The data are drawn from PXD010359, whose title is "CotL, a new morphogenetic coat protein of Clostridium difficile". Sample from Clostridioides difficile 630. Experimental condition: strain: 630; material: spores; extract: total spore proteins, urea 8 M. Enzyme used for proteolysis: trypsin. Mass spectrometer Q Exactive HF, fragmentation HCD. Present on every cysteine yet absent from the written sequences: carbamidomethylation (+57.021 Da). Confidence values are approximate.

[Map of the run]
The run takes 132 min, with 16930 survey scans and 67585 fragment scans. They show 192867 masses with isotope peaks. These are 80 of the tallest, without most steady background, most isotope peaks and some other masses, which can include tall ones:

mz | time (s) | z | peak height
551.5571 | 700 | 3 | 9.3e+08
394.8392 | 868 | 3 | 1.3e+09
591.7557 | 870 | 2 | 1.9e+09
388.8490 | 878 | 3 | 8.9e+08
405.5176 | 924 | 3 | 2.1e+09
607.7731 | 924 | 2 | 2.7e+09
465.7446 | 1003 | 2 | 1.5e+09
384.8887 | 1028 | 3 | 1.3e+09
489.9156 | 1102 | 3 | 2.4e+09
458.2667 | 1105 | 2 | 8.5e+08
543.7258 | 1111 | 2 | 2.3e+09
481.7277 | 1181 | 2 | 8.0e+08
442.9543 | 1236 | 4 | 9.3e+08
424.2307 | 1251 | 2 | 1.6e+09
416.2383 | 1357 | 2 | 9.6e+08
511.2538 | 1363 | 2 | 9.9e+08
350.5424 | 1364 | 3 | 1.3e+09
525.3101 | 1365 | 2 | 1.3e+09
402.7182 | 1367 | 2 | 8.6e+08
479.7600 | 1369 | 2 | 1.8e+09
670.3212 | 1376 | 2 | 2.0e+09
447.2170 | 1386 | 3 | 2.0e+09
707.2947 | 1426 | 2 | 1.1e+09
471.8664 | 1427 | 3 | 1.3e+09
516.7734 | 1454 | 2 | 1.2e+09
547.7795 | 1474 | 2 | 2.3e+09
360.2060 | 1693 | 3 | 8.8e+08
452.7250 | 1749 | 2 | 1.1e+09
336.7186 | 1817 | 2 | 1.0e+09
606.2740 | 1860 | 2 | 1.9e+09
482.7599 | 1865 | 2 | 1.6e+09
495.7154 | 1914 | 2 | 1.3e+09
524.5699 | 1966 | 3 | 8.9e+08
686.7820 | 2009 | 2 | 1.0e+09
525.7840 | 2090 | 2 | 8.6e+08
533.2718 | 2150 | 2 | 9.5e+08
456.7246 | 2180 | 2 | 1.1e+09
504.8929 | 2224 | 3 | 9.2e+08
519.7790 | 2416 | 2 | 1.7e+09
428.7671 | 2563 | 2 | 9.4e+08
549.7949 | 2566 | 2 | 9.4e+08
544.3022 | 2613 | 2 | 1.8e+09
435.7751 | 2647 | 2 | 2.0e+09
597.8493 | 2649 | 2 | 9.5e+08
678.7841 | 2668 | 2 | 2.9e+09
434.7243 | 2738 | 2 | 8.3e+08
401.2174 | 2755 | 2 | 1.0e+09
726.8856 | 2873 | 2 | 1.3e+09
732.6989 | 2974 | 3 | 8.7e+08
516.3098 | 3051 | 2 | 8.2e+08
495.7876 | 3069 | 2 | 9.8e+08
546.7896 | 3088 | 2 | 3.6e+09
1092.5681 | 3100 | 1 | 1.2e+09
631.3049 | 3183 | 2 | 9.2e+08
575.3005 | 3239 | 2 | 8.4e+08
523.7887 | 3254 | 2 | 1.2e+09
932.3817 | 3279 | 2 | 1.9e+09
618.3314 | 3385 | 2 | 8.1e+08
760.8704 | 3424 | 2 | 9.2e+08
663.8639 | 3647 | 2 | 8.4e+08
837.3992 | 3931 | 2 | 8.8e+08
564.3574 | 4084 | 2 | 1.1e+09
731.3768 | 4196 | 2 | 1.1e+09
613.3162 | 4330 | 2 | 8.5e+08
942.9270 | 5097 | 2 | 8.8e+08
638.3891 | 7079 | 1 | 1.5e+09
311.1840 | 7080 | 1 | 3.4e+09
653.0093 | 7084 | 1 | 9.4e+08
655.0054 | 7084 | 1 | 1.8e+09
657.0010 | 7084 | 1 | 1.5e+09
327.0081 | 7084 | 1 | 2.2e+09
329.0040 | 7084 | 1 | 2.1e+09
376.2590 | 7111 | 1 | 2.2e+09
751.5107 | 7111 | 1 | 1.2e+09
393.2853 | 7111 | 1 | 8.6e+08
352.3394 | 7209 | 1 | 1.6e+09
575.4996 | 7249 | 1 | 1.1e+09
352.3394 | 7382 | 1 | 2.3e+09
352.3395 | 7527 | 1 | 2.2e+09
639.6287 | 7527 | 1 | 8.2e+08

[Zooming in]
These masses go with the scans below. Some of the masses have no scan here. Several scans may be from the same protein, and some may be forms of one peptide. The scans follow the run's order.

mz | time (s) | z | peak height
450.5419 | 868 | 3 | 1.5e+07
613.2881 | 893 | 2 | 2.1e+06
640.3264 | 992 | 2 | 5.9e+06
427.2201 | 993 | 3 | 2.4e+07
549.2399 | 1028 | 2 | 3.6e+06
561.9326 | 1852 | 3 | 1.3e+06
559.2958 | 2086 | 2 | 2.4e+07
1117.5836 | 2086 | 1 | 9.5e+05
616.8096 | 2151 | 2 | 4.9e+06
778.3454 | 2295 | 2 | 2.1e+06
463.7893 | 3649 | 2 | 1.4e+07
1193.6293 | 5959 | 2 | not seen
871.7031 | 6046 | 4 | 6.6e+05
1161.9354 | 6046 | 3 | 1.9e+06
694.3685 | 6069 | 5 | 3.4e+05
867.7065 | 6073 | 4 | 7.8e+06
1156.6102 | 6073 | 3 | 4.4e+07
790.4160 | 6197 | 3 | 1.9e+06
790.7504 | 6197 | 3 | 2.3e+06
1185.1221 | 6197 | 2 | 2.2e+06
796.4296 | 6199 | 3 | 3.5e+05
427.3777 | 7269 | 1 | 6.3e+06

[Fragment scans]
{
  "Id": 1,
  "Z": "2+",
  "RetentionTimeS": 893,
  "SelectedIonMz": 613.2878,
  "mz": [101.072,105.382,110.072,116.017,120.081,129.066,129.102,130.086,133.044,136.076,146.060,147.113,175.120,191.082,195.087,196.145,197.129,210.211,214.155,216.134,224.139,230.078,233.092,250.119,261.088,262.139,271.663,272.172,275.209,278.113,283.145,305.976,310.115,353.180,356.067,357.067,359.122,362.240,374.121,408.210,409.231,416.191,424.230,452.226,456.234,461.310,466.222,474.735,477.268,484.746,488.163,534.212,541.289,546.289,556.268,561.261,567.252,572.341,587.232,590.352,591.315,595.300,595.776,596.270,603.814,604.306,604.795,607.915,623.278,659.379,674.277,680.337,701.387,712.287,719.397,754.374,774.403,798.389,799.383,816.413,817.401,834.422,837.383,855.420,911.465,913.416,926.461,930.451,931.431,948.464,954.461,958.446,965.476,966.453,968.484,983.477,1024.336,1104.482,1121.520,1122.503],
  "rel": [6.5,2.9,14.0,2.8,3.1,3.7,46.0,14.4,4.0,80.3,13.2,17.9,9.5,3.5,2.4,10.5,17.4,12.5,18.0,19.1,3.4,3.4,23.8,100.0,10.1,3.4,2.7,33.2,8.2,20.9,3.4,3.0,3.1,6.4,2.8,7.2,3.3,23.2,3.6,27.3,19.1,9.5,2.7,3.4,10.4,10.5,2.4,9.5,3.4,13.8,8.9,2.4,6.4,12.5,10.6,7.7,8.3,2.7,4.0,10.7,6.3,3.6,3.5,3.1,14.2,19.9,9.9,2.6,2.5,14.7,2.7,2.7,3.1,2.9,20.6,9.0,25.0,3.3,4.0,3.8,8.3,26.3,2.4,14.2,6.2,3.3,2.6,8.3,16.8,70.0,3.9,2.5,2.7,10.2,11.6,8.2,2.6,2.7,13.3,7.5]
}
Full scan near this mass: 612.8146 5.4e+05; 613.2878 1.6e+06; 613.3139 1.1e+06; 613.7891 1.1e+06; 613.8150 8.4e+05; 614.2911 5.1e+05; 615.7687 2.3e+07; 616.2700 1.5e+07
Peak annotations:
* 147.113 = y1
* 275.209 = y2
* 362.240 = y3
* 461.310 = y4
* 590.352 = y5
* 719.397 = y6
* 834.422 = y7
* 948.464 = y8
* 474.735 = y8²⁺
* 556.268 = y9²⁺
* 278.113 = b2
* 129.102 = y1-H2O
* 130.086 = y1-NH3
* 572.341 = y5-H2O
* 701.387 = y6-H2O
* 816.413 = y7-H2O
* 817.401 = y7-NH3
* 930.451 = y8-H2O
* 931.431 = y8-NH3
* 466.222 = y8-NH3²⁺
* 261.088 = b2-NH3
* 250.119 = a2
* 216.134 = SK internal
* 230.078 = ND internal
* 359.122 = NDE internal
* 374.121 = DEE internal
* 488.163 = NDEE internal
* 136.076 = imm(Y)
Proposed peptide: NYNDEEVSKK - 99%
Source protein: Peroxiredoxin (cotE, Q18BV5)

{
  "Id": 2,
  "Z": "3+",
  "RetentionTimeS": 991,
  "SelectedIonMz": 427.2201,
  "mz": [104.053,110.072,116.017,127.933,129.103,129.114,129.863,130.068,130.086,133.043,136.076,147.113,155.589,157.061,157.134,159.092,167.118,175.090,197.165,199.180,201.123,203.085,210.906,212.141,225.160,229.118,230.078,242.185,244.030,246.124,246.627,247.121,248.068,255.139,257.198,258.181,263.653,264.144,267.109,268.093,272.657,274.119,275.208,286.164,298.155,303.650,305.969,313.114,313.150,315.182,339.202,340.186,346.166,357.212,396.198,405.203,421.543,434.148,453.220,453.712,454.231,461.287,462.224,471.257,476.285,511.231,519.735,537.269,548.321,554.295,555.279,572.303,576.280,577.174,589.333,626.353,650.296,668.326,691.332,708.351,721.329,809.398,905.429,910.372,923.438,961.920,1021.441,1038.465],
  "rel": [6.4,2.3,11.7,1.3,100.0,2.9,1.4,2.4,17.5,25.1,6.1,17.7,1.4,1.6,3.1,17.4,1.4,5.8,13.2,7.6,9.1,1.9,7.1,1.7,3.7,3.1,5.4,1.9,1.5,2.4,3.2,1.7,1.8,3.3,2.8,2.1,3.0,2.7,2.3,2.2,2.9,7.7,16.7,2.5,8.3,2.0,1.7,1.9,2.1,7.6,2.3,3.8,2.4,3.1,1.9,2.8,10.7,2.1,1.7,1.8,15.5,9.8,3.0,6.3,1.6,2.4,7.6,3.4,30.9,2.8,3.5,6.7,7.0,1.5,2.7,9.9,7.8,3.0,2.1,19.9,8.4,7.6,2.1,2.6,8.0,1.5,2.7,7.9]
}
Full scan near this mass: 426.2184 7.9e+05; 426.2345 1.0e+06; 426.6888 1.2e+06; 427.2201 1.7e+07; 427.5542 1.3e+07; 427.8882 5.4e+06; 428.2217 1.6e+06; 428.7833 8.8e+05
Peak annotations:
* 147.113 = y1
* 275.208 = y2
* 461.287 = y3
* 548.321 = y4
* 708.351 = y5
* 809.398 = y6
* 405.203 = y6²⁺
* 923.438 = y7
* 462.224 = y7²⁺
* 1038.465 = y8
* 519.735 = y8²⁺
* 576.280 = y9²⁺
* 242.185 = b2
* 357.212 = b3
* 471.257 = b4
* 572.303 = b5
* 129.103 = y1-H2O
* 130.086 = y1-NH3
* 257.198 = y2-H2O
* 258.181 = y2-NH3
* 691.332 = y5-NH3
* 346.166 = y5-NH3²⁺
* 396.198 = y6-H2O²⁺
* 905.429 = y7-H2O
* 453.220 = y7-H2O²⁺
* 453.712 = y7-NH3²⁺
* 1021.441 = y8-NH3
* 511.231 = y8-NH3²⁺
* 225.160 = b2-NH3
* 339.202 = b3-H2O
* 340.186 = b3-NH3
* 454.231 = b4-NH3
* 554.295 = b5-H2O
* 555.279 = b5-NH3
* 421.543 = precursor-NH3³⁺
* 201.123 = ID-CO internal
* 229.118 = ID internal
* 230.078 = DN internal
* 246.124 = SW-CO internal
* 248.068 = CS internal
* 274.119 = SW internal
* 315.182 = WK internal
* 434.148 = CSW internal
* 133.043 = imm(C(cam))
* 159.092 = imm(W)
Proposed peptide: KIDNTCSWKK - 99%
Source protein: Peroxiredoxin (cotE, Q18BV5)

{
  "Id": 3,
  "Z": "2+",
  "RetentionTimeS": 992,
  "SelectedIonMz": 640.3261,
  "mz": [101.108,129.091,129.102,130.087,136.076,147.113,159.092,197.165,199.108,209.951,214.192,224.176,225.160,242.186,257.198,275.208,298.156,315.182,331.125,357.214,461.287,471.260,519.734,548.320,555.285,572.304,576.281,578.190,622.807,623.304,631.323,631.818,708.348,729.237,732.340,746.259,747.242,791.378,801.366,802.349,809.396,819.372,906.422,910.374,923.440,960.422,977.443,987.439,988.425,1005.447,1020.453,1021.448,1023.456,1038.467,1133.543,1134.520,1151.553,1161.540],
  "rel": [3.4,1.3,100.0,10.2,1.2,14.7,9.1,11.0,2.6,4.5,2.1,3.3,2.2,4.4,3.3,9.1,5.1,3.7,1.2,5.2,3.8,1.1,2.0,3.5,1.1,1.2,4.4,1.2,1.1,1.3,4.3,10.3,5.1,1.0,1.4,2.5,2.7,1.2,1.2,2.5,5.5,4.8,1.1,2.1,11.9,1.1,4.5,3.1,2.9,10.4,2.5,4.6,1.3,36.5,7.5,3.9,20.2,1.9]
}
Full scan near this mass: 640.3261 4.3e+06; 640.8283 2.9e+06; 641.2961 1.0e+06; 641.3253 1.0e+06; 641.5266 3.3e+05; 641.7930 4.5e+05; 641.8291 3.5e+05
Same neutral mass as scan 2, in a different charge state and at about the same time. The peaks in common include that scan's y3, y4, y5, y6, y7, y8, y8²⁺ and y9²⁺.
Peak annotations:
* 147.113 = y1
* 275.208 = y2
* 461.287 = y3
* 548.320 = y4
* 708.348 = y5
* 809.396 = y6
* 923.440 = y7
* 1038.467 = y8
* 519.734 = y8²⁺
* 1151.553 = y9
* 576.281 = y9²⁺
* 242.186 = b2
* 357.214 = b3
* 471.260 = b4
* 572.304 = b5
* 732.340 = b6
* 819.372 = b7
* 1005.447 = b8
* 1133.543 = b9
* 129.102 = y1-H2O
* 130.087 = y1-NH3
* 257.198 = y2-H2O
* 906.422 = y7-NH3
* 1020.453 = y8-H2O
* 1021.448 = y8-NH3
* 1134.520 = y9-NH3
* 224.176 = b2-H2O
* 225.160 = b2-NH3
* 987.439 = b8-H2O
* 988.425 = b8-NH3
* 101.108 = a1
* 214.192 = a2
* 631.323 = precursor-H2O²⁺
* 631.818 = precursor-NH3²⁺
* 315.182 = WK internal
* 331.125 = DNT internal
* 159.092 = imm(W)
Proposed peptide: KIDNTCSWKK - 99%
Source protein: Peroxiredoxin (cotE, Q18BV5)

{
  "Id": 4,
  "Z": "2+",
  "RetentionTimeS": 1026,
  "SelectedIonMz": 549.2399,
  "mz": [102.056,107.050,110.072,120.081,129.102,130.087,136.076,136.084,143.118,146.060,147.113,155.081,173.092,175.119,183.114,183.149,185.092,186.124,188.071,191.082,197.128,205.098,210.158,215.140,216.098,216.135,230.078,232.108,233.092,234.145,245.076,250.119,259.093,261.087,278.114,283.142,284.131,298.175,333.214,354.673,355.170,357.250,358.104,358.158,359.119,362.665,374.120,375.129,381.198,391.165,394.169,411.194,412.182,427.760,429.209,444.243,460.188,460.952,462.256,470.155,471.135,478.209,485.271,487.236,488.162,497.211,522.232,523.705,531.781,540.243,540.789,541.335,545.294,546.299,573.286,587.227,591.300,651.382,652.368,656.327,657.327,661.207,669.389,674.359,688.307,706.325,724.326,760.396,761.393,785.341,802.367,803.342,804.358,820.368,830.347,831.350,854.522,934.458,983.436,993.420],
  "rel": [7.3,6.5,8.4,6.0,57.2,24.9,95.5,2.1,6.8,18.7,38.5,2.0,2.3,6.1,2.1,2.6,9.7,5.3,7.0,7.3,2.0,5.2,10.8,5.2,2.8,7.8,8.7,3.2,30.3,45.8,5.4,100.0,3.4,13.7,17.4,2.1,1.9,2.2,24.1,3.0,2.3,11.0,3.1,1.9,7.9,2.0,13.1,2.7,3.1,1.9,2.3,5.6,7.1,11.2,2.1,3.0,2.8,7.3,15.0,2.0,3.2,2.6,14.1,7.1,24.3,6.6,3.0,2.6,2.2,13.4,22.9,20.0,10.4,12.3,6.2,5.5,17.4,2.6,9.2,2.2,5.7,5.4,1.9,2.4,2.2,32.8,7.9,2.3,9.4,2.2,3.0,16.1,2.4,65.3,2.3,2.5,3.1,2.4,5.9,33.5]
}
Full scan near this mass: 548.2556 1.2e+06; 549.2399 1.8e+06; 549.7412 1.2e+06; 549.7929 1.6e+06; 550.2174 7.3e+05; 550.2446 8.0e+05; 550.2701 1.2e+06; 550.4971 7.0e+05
Compared with scan 1, the neutral mass is about 128.10 Da lighter. Recurring here: scan 1's b2 and y1. Moved by the same mass: scan 1's y3 to 234.145 (y2 here), y4 to 333.214 (y3 here), y5 to 462.256 (y4 here), y6 to 591.300 (y5 here), y7 to 706.325 (y6 here).
Peak annotations:
* 147.113 = y1
* 234.145 = y2
* 333.214 = y3
* 462.256 = y4
* 591.300 = y5
* 706.325 = y6
* 820.368 = y7
* 983.436 = y8
* 278.114 = b2
* 129.102 = y1-H2O
* 130.087 = y1-NH3
* 216.135 = y2-H2O
* 444.243 = y4-H2O
* 573.286 = y5-H2O
* 803.342 = y7-NH3
* 261.087 = b2-NH3
* 375.129 = b3-NH3
* 250.119 = a2
* 230.078 = ND internal
* 245.076 = DE internal
* 259.093 = EE internal
* 358.158 = EEV internal
* 359.119 = NDE internal
* 374.120 = DEE internal
* 488.162 = NDEE internal
* 102.056 = imm(E)
* 136.076 = imm(Y)
Proposed peptide: NYNDEEVSK - 99%
Source protein: Peroxiredoxin (cotE, Q18BV5)

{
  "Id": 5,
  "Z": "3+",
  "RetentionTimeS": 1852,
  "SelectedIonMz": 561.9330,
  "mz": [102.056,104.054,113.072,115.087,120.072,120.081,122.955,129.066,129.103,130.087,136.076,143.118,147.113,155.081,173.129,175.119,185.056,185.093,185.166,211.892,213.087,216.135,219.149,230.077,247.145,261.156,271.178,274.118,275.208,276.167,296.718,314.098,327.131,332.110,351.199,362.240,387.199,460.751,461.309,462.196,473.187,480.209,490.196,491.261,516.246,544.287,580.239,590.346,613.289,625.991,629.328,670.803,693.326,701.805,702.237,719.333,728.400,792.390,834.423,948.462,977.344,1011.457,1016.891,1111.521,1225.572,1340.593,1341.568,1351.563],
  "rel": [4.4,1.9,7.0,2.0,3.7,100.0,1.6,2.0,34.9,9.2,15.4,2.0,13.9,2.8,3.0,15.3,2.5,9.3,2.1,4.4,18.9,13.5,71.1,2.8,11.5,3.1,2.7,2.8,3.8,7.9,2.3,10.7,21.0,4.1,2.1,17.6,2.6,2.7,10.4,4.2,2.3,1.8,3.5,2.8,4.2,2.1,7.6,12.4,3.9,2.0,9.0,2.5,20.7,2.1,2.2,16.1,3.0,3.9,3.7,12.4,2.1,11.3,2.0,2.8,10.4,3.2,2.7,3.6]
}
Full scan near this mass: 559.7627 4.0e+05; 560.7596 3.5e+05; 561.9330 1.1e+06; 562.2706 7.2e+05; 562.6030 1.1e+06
Compared with scan 1, the neutral mass is about 458.22 Da heavier. Recurring here: that scan's y1, y2, y3, y4, y5, y7 and y8.
Peak annotations:
* 147.113 = y1
* 275.208 = y2
* 362.240 = y3
* 461.309 = y4
* 590.346 = y5
* 834.423 = y7
* 948.462 = y8
* 1111.521 = y9
* 1225.572 = y10
* 613.289 = y10²⁺
* 1340.593 = y11
* 670.803 = y11²⁺
* 719.333 = y12²⁺
* 247.145 = b2
* 129.103 = y1-H2O
* 130.087 = y1-NH3
* 351.199 = y6-H2O²⁺
* 219.149 = a2
* 185.093 = PD-CO internal
* 213.087 = PD internal
* 216.135 = SK internal
* 230.077 = DN internal
* 327.131 = PDN internal
* 473.187 = DEEV internal
* 490.196 = PDNY internal
* 102.056 = imm(E)
* 120.081 = imm(F)
* 136.076 = imm(Y)
Proposed peptide: FVPDNYNDEEVSKK - 99%
Source protein: Peroxiredoxin (cotE, Q18BV5)

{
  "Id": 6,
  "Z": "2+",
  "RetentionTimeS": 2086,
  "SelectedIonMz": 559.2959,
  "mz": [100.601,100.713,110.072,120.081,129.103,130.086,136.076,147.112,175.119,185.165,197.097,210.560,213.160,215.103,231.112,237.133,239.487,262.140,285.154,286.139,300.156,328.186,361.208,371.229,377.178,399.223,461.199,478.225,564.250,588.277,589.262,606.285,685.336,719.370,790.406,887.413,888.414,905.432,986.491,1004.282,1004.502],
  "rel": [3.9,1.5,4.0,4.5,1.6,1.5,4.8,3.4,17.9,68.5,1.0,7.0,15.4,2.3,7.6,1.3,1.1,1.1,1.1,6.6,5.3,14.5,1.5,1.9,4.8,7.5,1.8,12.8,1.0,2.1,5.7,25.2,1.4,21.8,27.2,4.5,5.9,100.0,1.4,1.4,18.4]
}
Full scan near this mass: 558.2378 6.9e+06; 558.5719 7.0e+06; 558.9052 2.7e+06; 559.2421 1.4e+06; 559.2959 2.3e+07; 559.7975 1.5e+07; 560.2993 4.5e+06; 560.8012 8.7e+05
Peak annotations:
* 175.119 = y1
* 377.178 = y3
* 478.225 = y4
* 606.285 = y5
* 719.370 = y6
* 790.406 = y7
* 905.432 = y8
* 1004.502 = y9
* 213.160 = b2
* 328.186 = b3
* 399.223 = b4
* 461.199 = y4-NH3
* 588.277 = y5-H2O
* 589.262 = y5-NH3
* 888.414 = y8-NH3
* 986.491 = y9-H2O
* 185.165 = a2
* 371.229 = a4
* 215.103 = VD internal
* 286.139 = VDA internal
* 300.156 = DAL internal
Proposed peptide: IVDALQTSDR - 99%
Source protein: Peroxiredoxin (cotE, Q18BV5)

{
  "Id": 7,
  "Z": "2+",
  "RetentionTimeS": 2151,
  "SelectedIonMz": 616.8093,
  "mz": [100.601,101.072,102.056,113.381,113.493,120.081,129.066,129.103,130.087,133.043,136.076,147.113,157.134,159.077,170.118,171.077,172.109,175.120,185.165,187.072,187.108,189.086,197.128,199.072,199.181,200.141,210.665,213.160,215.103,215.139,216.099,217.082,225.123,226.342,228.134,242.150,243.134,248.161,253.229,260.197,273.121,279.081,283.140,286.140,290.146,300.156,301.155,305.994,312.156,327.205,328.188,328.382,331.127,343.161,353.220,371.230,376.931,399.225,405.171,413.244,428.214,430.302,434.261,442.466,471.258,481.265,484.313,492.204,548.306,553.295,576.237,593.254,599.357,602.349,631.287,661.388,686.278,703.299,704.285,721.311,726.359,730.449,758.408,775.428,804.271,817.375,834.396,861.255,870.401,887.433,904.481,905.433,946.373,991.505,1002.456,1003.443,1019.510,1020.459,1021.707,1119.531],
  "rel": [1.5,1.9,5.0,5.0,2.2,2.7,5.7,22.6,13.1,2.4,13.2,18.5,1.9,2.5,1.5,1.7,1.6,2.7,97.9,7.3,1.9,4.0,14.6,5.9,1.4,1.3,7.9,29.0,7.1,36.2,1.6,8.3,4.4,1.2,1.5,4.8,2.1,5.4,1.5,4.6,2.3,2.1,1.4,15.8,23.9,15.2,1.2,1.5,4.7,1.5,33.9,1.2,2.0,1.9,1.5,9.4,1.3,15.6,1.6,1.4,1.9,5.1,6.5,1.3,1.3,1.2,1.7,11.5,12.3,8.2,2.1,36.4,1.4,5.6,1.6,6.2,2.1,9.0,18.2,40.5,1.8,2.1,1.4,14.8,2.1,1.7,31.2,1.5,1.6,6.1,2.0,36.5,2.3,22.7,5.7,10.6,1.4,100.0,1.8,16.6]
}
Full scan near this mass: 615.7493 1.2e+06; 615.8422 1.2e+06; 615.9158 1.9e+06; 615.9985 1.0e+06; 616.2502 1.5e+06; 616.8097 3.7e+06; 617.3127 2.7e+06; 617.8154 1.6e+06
Against scan 6, this peptide measures about 115.03 Da heavier. Shared peaks include that scan's b2, b3 and b4. Shifted by that mass: that scan's y1 to 290.146 (y2 here), y3 to 492.204 (y4 here), y4 to 593.254 (y5 here), y5 to 721.311 (y6 here), y6 to 834.396 (y7 here).
Peak annotations:
* 290.146 = y2
* 405.171 = y3
* 492.204 = y4
* 593.254 = y5
* 721.311 = y6
* 834.396 = y7
* 905.433 = y8
* 1020.459 = y9
* 1119.531 = y10
* 213.160 = b2
* 328.188 = b3
* 399.225 = b4
* 273.121 = y2-NH3
* 703.299 = y6-H2O
* 704.285 = y6-NH3
* 817.375 = y7-NH3
* 1002.456 = y9-H2O
* 1003.443 = y9-NH3
* 185.165 = a2
* 371.230 = a4
* 159.077 = DA-CO internal
* 171.077 = TS-H2O internal
* 187.072 = DA internal
* 187.108 = VD-CO internal
* 189.086 = TS internal
* 215.103 = VD internal
* 242.150 = LQ internal
* 286.140 = VDA internal
* 300.156 = DAL internal
* 428.214 = DALQ internal
* 101.072 = imm(Q)
Proposed peptide: IVDALQTSDRD - 99%
Source protein: Peroxiredoxin (cotE, Q18BV5)

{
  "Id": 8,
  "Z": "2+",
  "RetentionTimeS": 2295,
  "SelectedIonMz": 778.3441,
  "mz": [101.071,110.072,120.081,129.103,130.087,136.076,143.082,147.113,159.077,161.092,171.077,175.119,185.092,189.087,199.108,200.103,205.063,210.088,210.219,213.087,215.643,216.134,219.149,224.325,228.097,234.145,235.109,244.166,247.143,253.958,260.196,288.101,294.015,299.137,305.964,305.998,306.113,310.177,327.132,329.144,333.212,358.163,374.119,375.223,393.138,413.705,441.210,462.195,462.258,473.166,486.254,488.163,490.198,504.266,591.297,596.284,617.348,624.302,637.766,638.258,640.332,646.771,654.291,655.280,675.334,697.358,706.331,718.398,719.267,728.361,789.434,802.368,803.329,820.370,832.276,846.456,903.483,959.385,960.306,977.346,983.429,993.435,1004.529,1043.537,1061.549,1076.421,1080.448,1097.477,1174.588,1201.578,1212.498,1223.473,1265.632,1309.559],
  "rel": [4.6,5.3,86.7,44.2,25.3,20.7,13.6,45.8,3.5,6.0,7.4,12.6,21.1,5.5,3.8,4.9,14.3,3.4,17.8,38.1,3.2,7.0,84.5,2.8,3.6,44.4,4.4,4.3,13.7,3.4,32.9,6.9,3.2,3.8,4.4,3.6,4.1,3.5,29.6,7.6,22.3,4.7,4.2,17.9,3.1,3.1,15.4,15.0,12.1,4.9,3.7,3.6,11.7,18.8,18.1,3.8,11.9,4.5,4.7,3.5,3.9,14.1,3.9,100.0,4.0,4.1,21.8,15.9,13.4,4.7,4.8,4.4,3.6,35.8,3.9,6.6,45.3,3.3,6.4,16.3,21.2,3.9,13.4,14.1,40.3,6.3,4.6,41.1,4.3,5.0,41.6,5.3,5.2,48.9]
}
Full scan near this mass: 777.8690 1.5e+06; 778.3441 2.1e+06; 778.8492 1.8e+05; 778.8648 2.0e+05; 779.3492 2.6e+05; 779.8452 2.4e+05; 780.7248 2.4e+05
Compared with scan 5, the neutral mass is about 128.10 Da lighter. Recurring here: scan 5's b2 and y1. Moved by the same mass: scan 5's y4 to 333.212 (y3 here), y7 to 706.331 (y6 here), y8 to 820.370 (y7 here), y9 to 983.429 (y8 here), y10 to 1097.477 (y9 here).
Peak annotations:
* 147.113 = y1
* 234.145 = y2
* 333.212 = y3
* 462.258 = y4
* 591.297 = y5
* 706.331 = y6
* 820.370 = y7
* 983.429 = y8
* 1097.477 = y9
* 1212.498 = y10
* 1309.559 = y11
* 655.280 = y11²⁺
* 247.143 = b2
* 1223.473 = b10
* 129.103 = y1-H2O
* 130.087 = y1-NH3
* 216.134 = y2-H2O
* 802.368 = y7-H2O
* 803.329 = y7-NH3
* 1080.448 = y9-NH3
* 646.771 = y11-NH3²⁺
* 441.210 = b4-H2O
* 1076.421 = b9-H2O
* 219.149 = a2
* 185.092 = PD-CO internal
* 213.087 = PD internal
* 327.132 = PDN internal
* 358.163 = EEV internal
* 374.119 = DEE internal
* 393.138 = DNY internal
* 488.163 = NDEE internal
* 719.267 = PDNYND internal
* 120.081 = imm(F)
* 136.076 = imm(Y)
Proposed peptide: FVPDNYNDEEVSK - 90%
Source protein: Peroxiredoxin (cotE, Q18BV5)

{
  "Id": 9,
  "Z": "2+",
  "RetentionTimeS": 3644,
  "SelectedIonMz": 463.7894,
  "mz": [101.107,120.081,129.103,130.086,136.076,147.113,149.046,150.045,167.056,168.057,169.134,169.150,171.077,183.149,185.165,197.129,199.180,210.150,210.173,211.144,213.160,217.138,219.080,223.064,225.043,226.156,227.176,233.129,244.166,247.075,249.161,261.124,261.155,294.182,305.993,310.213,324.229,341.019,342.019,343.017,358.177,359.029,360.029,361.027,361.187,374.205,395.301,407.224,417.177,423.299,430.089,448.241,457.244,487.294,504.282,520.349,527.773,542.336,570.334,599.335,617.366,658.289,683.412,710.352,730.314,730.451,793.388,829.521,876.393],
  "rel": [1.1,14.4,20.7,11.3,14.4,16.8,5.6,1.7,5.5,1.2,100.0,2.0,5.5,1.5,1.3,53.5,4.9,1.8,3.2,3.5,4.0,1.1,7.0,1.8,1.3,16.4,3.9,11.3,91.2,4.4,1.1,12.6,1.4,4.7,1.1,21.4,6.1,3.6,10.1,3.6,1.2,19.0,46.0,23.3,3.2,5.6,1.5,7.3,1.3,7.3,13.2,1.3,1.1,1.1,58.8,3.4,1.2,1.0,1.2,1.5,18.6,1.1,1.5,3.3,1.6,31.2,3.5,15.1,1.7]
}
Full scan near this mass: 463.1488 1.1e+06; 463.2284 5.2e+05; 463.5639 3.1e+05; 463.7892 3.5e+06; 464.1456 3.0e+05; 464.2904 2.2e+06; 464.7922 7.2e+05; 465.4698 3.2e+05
Peak annotations:
* 147.113 = y1
* 244.166 = y2
* 504.282 = y4
* 617.366 = y5
* 730.451 = y6
* 829.521 = y7
* 197.129 = b2
* 310.213 = b3
* 423.299 = b4
* 520.349 = b5
* 683.412 = b6
* 129.103 = y1-H2O
* 130.086 = y1-NH3
* 226.156 = y2-H2O
* 169.134 = a2
* 395.301 = a4
* 183.149 = LP-CO internal
* 185.165 = VI-CO internal
* 199.180 = IL-CO internal
* 211.144 = LP internal
* 213.160 = VI internal
* 227.176 = IL internal
* 233.129 = PY-CO internal
* 261.124 = PY internal
* 324.229 = ILP internal
* 358.177 = PYP internal
* 374.205 = LPY internal
* 487.294 = ILPY internal
* 101.107 = imm(K)
* 136.076 = imm(Y)
Proposed peptide: PVILPYPK - 99%
Source protein: Peroxiredoxin (cotE, Q18BV5)

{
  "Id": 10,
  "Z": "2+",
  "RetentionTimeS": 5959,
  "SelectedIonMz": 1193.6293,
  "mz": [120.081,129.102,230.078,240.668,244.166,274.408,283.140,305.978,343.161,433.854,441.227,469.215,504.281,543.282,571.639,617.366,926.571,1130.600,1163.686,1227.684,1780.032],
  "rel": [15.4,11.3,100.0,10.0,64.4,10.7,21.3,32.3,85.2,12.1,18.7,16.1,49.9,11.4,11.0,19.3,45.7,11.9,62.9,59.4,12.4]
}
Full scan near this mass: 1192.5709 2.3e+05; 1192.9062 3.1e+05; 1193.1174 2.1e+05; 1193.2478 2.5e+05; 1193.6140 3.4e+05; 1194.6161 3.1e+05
Peak annotations:
* 244.166 = y2
* 504.281 = y4
* 617.366 = y5
* 926.571 = y8
* 1227.684 = y11
* 230.078 = b2
* 343.161 = b3
* 543.282 = b5
* 129.102 = y1-H2O
* 1163.686 = y11-CH4SO
* 283.140 = PAN internal
* 120.081 = imm(F)
Proposed peptide: DNIVTPANWFPGM(+15.99)PVILPYPK isolated at M+1 - 85%; else other - 15%
Source protein: Peroxiredoxin (cotE, Q18BV5)

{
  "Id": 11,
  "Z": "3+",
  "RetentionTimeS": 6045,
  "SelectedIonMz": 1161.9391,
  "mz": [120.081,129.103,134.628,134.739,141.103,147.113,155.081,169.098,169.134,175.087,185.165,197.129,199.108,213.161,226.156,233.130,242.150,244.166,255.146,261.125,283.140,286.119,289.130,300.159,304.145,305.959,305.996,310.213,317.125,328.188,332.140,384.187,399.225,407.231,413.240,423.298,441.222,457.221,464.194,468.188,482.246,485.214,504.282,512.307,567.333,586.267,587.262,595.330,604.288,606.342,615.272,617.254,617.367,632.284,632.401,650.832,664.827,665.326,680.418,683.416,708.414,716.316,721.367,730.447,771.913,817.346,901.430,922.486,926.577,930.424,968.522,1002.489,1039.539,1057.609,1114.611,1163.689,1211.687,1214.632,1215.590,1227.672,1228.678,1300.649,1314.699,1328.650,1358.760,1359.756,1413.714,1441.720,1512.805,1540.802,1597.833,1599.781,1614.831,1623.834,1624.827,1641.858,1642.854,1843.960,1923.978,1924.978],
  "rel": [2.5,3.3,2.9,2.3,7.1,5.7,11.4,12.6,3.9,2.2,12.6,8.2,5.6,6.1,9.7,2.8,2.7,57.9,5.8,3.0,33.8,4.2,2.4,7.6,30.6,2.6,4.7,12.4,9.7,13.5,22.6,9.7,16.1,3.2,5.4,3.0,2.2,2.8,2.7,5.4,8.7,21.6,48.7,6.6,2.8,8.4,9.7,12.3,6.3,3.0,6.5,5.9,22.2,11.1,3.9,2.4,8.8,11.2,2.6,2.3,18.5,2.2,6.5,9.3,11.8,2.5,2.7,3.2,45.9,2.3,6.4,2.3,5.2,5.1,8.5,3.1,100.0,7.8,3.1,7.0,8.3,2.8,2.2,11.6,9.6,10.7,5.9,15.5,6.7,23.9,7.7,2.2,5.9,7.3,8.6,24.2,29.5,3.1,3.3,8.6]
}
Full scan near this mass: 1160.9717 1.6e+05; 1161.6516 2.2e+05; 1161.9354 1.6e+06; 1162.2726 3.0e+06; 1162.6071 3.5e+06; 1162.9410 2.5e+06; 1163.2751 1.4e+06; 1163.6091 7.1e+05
Compared with scan 7, the neutral mass is about 2251.19 Da heavier. Shared peaks include scan 7's b2, b3 and b4.
Peak annotations:
* 147.113 = y1
* 244.166 = y2
* 407.231 = y3
* 504.282 = y4
* 617.367 = y5
* 730.447 = y6
* 926.577 = y8
* 1057.609 = y9
* 1211.687 = y11
* 606.342 = y11²⁺
* 1358.760 = y12
* 213.161 = b2
* 328.188 = b3
* 399.225 = b4
* 512.307 = b5
* 1328.650 = b12
* 664.827 = b12²⁺
* 1441.720 = b13
* 721.367 = b13²⁺
* 1540.802 = b14
* 1641.858 = b15
* 1923.978 = b18
* 129.103 = y1-H2O
* 226.156 = y2-H2O
* 1413.714 = y25-H2O²⁺
* 1623.834 = b15-H2O
* 1624.827 = b15-NH3
* 185.165 = a2
* 1300.649 = a12
* 1512.805 = a14
* 141.103 = PA-CO internal
* 155.081 = PG internal
* 169.098 = PA internal
* 169.134 = PV-CO internal
* 197.129 = PV internal
* 199.108 = TP internal
* 233.130 = PY-CO internal
* 242.150 = LQ internal
* 261.125 = PY internal
* 283.140 = PAN internal
* 289.130 = NW(+15.99)-CO internal
* 300.159 = DAL internal
* 310.213 = PVI internal
* 317.125 = NW(+15.99) internal
* 384.187 = TPAN internal
* 423.298 = PVIL internal
* 464.194 = NW(+15.99)F internal
* 482.246 = PGMPV internal
* 485.214 = PANW(+15.99) internal
* 595.330 = PGMPVI internal
* 632.284 = PANW(+15.99)F internal
* 683.416 = PVILPY internal
* 120.081 = imm(F)
* 665.326 = b12²⁺+i
* 1359.756 = y12+i
* 1642.854 = b15+i
Proposed peptide: IVDALQTSDRDNIVTPANW(+15.99)FPGMPVILPYPK - 98%
Source protein: Peroxiredoxin (cotE, Q18BV5)

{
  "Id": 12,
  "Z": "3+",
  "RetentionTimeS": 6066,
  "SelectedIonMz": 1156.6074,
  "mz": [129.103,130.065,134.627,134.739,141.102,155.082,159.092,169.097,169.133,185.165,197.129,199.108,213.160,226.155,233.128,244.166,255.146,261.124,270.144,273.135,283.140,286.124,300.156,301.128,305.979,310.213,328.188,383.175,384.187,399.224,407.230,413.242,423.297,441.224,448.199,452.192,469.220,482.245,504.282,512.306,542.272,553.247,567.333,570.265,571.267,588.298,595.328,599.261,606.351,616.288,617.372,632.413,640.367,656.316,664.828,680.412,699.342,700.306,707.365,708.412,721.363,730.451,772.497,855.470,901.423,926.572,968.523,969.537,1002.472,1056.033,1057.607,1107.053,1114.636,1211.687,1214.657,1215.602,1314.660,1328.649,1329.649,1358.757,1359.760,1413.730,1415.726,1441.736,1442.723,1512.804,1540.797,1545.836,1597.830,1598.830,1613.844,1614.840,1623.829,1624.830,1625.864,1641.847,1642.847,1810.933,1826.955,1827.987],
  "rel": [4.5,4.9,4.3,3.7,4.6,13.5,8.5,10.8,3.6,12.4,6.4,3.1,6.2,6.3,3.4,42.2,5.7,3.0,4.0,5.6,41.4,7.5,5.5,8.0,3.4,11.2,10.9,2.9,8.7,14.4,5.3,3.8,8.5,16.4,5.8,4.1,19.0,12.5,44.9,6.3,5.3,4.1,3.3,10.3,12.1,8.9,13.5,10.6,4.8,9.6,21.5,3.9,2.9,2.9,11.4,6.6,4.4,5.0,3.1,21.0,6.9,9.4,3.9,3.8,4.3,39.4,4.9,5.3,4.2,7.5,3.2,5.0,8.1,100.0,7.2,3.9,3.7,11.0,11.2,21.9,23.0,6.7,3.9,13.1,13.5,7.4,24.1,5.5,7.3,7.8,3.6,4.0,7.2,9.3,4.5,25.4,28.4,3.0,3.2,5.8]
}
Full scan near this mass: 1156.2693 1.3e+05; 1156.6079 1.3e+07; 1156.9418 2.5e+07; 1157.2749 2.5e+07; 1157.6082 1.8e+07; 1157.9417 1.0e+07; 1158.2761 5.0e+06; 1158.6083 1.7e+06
Relative to scan 11, this peptide measures about 16.00 Da lighter. Recurring here: scan 11's y4, y5, y6, y8, y9, y11, y11²⁺ and y12.
Peak annotations:
* 244.166 = y2
* 407.230 = y3
* 504.282 = y4
* 617.372 = y5
* 730.451 = y6
* 926.572 = y8
* 1057.607 = y9
* 1114.636 = y10
* 1211.687 = y11
* 606.351 = y11²⁺
* 1358.757 = y12
* 1826.955 = y16
* 213.160 = b2
* 328.188 = b3
* 399.224 = b4
* 512.306 = b5
* 640.367 = b6
* 1328.649 = b12
* 664.828 = b12²⁺
* 1441.736 = b13
* 721.363 = b13²⁺
* 1540.797 = b14
* 1641.847 = b15
* 129.103 = y1-H2O
* 226.155 = y2-H2O
* 656.316 = b12-NH3²⁺
* 1623.829 = b15-H2O
* 1624.830 = b15-NH3
* 185.165 = a2
* 1413.730 = a13
* 1512.804 = a14
* 1613.844 = a15
* 141.102 = PA-CO internal
* 155.082 = PG internal
* 169.097 = PA internal
* 169.133 = PV-CO internal
* 197.129 = PV internal
* 199.108 = TP internal
* 233.128 = PY-CO internal
* 261.124 = PY internal
* 270.144 = TPA internal
* 273.135 = NW-CO internal
* 283.140 = PAN internal
* 286.124 = PGM internal
* 300.156 = DAL internal
* 301.128 = NW internal
* 310.213 = PVI internal
* 383.175 = PGMP internal
* 384.187 = TPAN internal
* 423.297 = PVIL internal
* 448.199 = NWF internal
* 469.220 = PANW internal
* 482.245 = PGMPV internal
* 595.328 = PGMPVI internal
* 616.288 = PANWF internal
* 159.092 = imm(W)
* 1329.649 = b12+i
* 1359.760 = y12+i
* 1614.840 = a15+i
* 1642.847 = b15+i
Proposed peptide: IVDALQTSDRDNIVTPANWFPGMPVILPYPK - 99%
Source protein: Peroxiredoxin (cotE, Q18BV5)

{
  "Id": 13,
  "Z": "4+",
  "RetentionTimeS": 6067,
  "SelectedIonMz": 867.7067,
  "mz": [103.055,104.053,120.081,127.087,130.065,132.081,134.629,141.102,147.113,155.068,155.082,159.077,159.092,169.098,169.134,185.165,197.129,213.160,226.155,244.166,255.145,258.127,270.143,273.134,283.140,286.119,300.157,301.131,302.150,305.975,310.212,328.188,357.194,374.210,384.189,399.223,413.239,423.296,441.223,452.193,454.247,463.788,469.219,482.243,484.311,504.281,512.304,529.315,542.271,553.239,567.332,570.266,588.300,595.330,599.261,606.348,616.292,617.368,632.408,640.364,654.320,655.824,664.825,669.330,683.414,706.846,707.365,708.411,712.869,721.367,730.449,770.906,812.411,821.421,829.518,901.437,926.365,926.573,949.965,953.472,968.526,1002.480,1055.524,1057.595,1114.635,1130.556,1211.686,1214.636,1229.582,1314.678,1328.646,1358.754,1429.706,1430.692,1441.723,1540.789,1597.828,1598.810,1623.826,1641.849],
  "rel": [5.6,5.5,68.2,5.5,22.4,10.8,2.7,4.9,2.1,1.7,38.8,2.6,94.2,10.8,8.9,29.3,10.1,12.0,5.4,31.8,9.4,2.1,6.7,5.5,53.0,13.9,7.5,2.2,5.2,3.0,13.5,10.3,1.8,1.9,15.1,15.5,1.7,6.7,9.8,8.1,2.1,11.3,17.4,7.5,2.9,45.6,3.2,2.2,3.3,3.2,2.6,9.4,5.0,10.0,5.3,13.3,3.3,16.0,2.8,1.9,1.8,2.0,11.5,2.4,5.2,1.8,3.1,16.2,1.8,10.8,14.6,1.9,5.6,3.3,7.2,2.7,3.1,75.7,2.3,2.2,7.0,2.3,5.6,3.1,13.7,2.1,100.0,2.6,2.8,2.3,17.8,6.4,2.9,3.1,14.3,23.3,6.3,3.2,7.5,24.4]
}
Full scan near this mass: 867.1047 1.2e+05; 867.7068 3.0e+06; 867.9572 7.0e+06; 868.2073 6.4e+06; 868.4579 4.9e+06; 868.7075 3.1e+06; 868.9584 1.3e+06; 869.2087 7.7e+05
Same neutral mass as scan 12, at another charge and at about the same time. The peaks in common include that scan's y4, y5, y6, y8, y10, y11, y11²⁺ and y12.
Peak annotations:
* 147.113 = y1
* 244.166 = y2
* 504.281 = y4
* 617.368 = y5
* 730.449 = y6
* 829.518 = y7
* 926.573 = y8
* 463.788 = y8²⁺
* 529.315 = y9²⁺
* 1114.635 = y10
* 1211.686 = y11
* 606.348 = y11²⁺
* 1358.754 = y12
* 213.160 = b2
* 328.188 = b3
* 399.223 = b4
* 512.304 = b5
* 640.364 = b6
* 1328.646 = b12
* 664.825 = b12²⁺
* 1441.723 = b13
* 721.367 = b13²⁺
* 1540.789 = b14
* 770.906 = b14²⁺
* 1641.849 = b15
* 821.421 = b15²⁺
* 1055.524 = b19²⁺
* 226.155 = y2-H2O
* 655.824 = b12-H2O²⁺
* 1623.826 = b15-H2O
* 812.411 = b15-H2O²⁺
* 185.165 = a2
* 484.311 = a5
* 127.087 = PG-CO internal
* 141.102 = PA-CO internal
* 155.082 = PG internal
* 169.098 = PA internal
* 169.134 = PV-CO internal
* 197.129 = PV internal
* 270.143 = TPA internal
* 273.134 = NW-CO internal
* 283.140 = PAN internal
* 300.157 = DAL internal
* 301.131 = NW internal
* 302.150 = FPG internal
* 310.212 = PVI internal
* 374.210 = LPY internal
* 384.189 = TPAN internal
* 423.296 = PVIL internal
* 469.219 = PANW internal
* 482.243 = PGMPV internal
* 595.330 = PGMPVI internal
* 616.292 = PANWF internal
* 683.414 = PVILPY internal
* 104.053 = imm(M)
* 120.081 = imm(F)
* 159.092 = imm(W)
Proposed peptide: IVDALQTSDRDNIVTPANWFPGMPVILPYPK - 99%
Source protein: Peroxiredoxin (cotE, Q18BV5)

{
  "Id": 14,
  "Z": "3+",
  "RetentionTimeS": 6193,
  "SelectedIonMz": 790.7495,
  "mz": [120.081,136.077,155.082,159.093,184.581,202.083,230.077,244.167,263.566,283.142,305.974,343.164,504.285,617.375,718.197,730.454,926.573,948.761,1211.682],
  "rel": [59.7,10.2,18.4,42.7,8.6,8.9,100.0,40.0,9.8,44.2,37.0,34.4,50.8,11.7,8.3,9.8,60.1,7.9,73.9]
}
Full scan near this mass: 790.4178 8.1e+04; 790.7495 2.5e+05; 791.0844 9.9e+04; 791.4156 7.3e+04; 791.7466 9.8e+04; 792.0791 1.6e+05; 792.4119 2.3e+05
Peak annotations:
* 244.167 = y2
* 504.285 = y4
* 617.375 = y5
* 730.454 = y6
* 926.573 = y8
* 1211.682 = y11
* 230.077 = b2
* 343.164 = b3
* 202.083 = a2
* 155.082 = PG internal
* 283.142 = PAN internal
* 120.081 = imm(F)
* 136.077 = imm(Y)
* 159.093 = imm(W)
Proposed peptide: DNIVTPANWFPGMPVILPYPK isolated at M+1 - 85%; else other - 15%
Source protein: Peroxiredoxin (cotE, Q18BV5)

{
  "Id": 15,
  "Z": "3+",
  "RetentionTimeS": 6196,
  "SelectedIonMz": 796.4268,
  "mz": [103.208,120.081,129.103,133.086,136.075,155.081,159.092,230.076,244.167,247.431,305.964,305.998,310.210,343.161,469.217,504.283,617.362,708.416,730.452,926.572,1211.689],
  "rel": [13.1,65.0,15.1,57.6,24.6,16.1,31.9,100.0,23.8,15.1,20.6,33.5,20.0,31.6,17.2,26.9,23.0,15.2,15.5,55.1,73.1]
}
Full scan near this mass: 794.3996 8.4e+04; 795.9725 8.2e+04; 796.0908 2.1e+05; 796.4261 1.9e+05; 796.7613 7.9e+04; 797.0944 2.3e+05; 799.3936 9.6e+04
Peak annotations:
* 244.167 = y2
* 504.283 = y4
* 617.362 = y5
* 730.452 = y6
* 926.572 = y8
* 1211.689 = y11
* 230.076 = b2
* 343.161 = b3
* 129.103 = y1-H2O
* 155.081 = PG internal
* 310.210 = PVI internal
* 120.081 = imm(F)
* 136.075 = imm(Y)
* 159.092 = imm(W)
Proposed peptide: DNIVTPANW(+15.99)FPGMPVILPYPK isolated at M+2 - 75%; else DNIVTPANWFPGM(+15.99)PVILPYPK isolated at M+2 - 15%; else other - 10%
The site of the modification is ambiguous.
Source protein: Peroxiredoxin (cotE, Q18BV5)

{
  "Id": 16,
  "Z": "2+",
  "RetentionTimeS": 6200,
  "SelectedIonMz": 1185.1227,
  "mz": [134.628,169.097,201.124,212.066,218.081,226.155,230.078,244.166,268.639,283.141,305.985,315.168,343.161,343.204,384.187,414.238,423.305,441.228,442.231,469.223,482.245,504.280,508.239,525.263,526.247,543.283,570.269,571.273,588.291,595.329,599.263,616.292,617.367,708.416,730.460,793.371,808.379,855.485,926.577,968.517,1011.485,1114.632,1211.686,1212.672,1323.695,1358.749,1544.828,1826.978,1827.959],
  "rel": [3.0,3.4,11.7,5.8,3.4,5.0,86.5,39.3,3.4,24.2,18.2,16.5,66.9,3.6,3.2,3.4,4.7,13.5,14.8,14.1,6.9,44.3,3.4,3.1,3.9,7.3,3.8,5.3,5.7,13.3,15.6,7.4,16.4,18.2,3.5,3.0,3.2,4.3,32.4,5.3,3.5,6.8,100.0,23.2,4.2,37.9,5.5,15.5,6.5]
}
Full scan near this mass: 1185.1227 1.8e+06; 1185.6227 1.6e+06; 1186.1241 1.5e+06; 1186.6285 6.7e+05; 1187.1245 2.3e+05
Compared with scan 13, the neutral mass is about 1098.57 Da lighter. Recurring here: scan 13's y2, y4, y5, y6, y8, y10, y11 and y12. Moved by the same mass: scan 13's b12 to 230.078 (b2 here), b13 to 343.161 (b3 here), b14 to 442.231 (b4 here), b15 to 543.283 (b5 here).
Peak annotations:
* 244.166 = y2
* 504.280 = y4
* 617.367 = y5
* 730.460 = y6
* 926.577 = y8
* 1114.632 = y10
* 1211.686 = y11
* 1358.749 = y12
* 1544.828 = y13
* 1826.978 = y16
* 230.078 = b2
* 343.161 = b3
* 442.231 = b4
* 543.283 = b5
* 1011.485 = b9
* 226.155 = y2-H2O
* 212.066 = b2-H2O
* 525.263 = b5-H2O
* 526.247 = b5-NH3
* 808.379 = b8-NH3
* 315.168 = a3
* 414.238 = a4
* 169.097 = PA internal
* 201.124 = VT internal
* 283.141 = PAN internal
* 384.187 = TPAN internal
* 469.223 = PANW internal
* 482.245 = PGMPV internal
* 595.329 = PGMPVI internal
* 616.292 = PANWF internal
Proposed peptide: DNIVTPANWFPGMPVILPYPK - 99%
Source protein: Peroxiredoxin (cotE, Q18BV5)

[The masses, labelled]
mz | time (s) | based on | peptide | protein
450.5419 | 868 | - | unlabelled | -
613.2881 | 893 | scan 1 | NYNDEEVSKK | cotE
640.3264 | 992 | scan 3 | KIDNTCSWKK | cotE
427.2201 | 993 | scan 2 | KIDNTCSWKK | cotE
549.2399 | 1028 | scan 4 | NYNDEEVSK | cotE
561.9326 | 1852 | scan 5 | FVPDNYNDEEVSKK | cotE
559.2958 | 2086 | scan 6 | IVDALQTSDR | cotE
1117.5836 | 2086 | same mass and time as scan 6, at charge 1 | IVDALQTSDR | cotE
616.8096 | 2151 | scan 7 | IVDALQTSDRD | cotE
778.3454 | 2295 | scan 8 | FVPDNYNDEEVSK | cotE
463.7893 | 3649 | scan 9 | PVILPYPK | cotE
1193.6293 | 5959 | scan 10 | DNIVTPANWFPGM(+15.99)PVILPYPK isolated at M+1 | cotE
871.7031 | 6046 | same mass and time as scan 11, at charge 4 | IVDALQTSDRDNIVTPANW(+15.99)FPGMPVILPYPK | cotE
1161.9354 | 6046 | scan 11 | IVDALQTSDRDNIVTPANW(+15.99)FPGMPVILPYPK | cotE
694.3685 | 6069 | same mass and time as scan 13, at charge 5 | IVDALQTSDRDNIVTPANWFPGMPVILPYPK | cotE
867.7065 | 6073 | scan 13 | IVDALQTSDRDNIVTPANWFPGMPVILPYPK | cotE
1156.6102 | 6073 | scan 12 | IVDALQTSDRDNIVTPANWFPGMPVILPYPK | cotE
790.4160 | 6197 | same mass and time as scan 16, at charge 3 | DNIVTPANWFPGMPVILPYPK | cotE
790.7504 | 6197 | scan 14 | DNIVTPANWFPGMPVILPYPK isolated at M+1 | cotE
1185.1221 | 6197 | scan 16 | DNIVTPANWFPGMPVILPYPK | cotE
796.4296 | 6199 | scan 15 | DNIVTPANW(+15.99)FPGMPVILPYPK isolated at M+2 (site uncertain) | cotE
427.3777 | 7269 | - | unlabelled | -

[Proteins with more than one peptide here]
- Scans 1, 2, 3, 4, 5, 6, 7, 8, 9, 10, 11, 12, 13, 14, 15 and 16: 10 peptides of Peroxiredoxin (cotE, Q18BV5). These scans cover residues 157-187 and 212-234 of its 712 residues.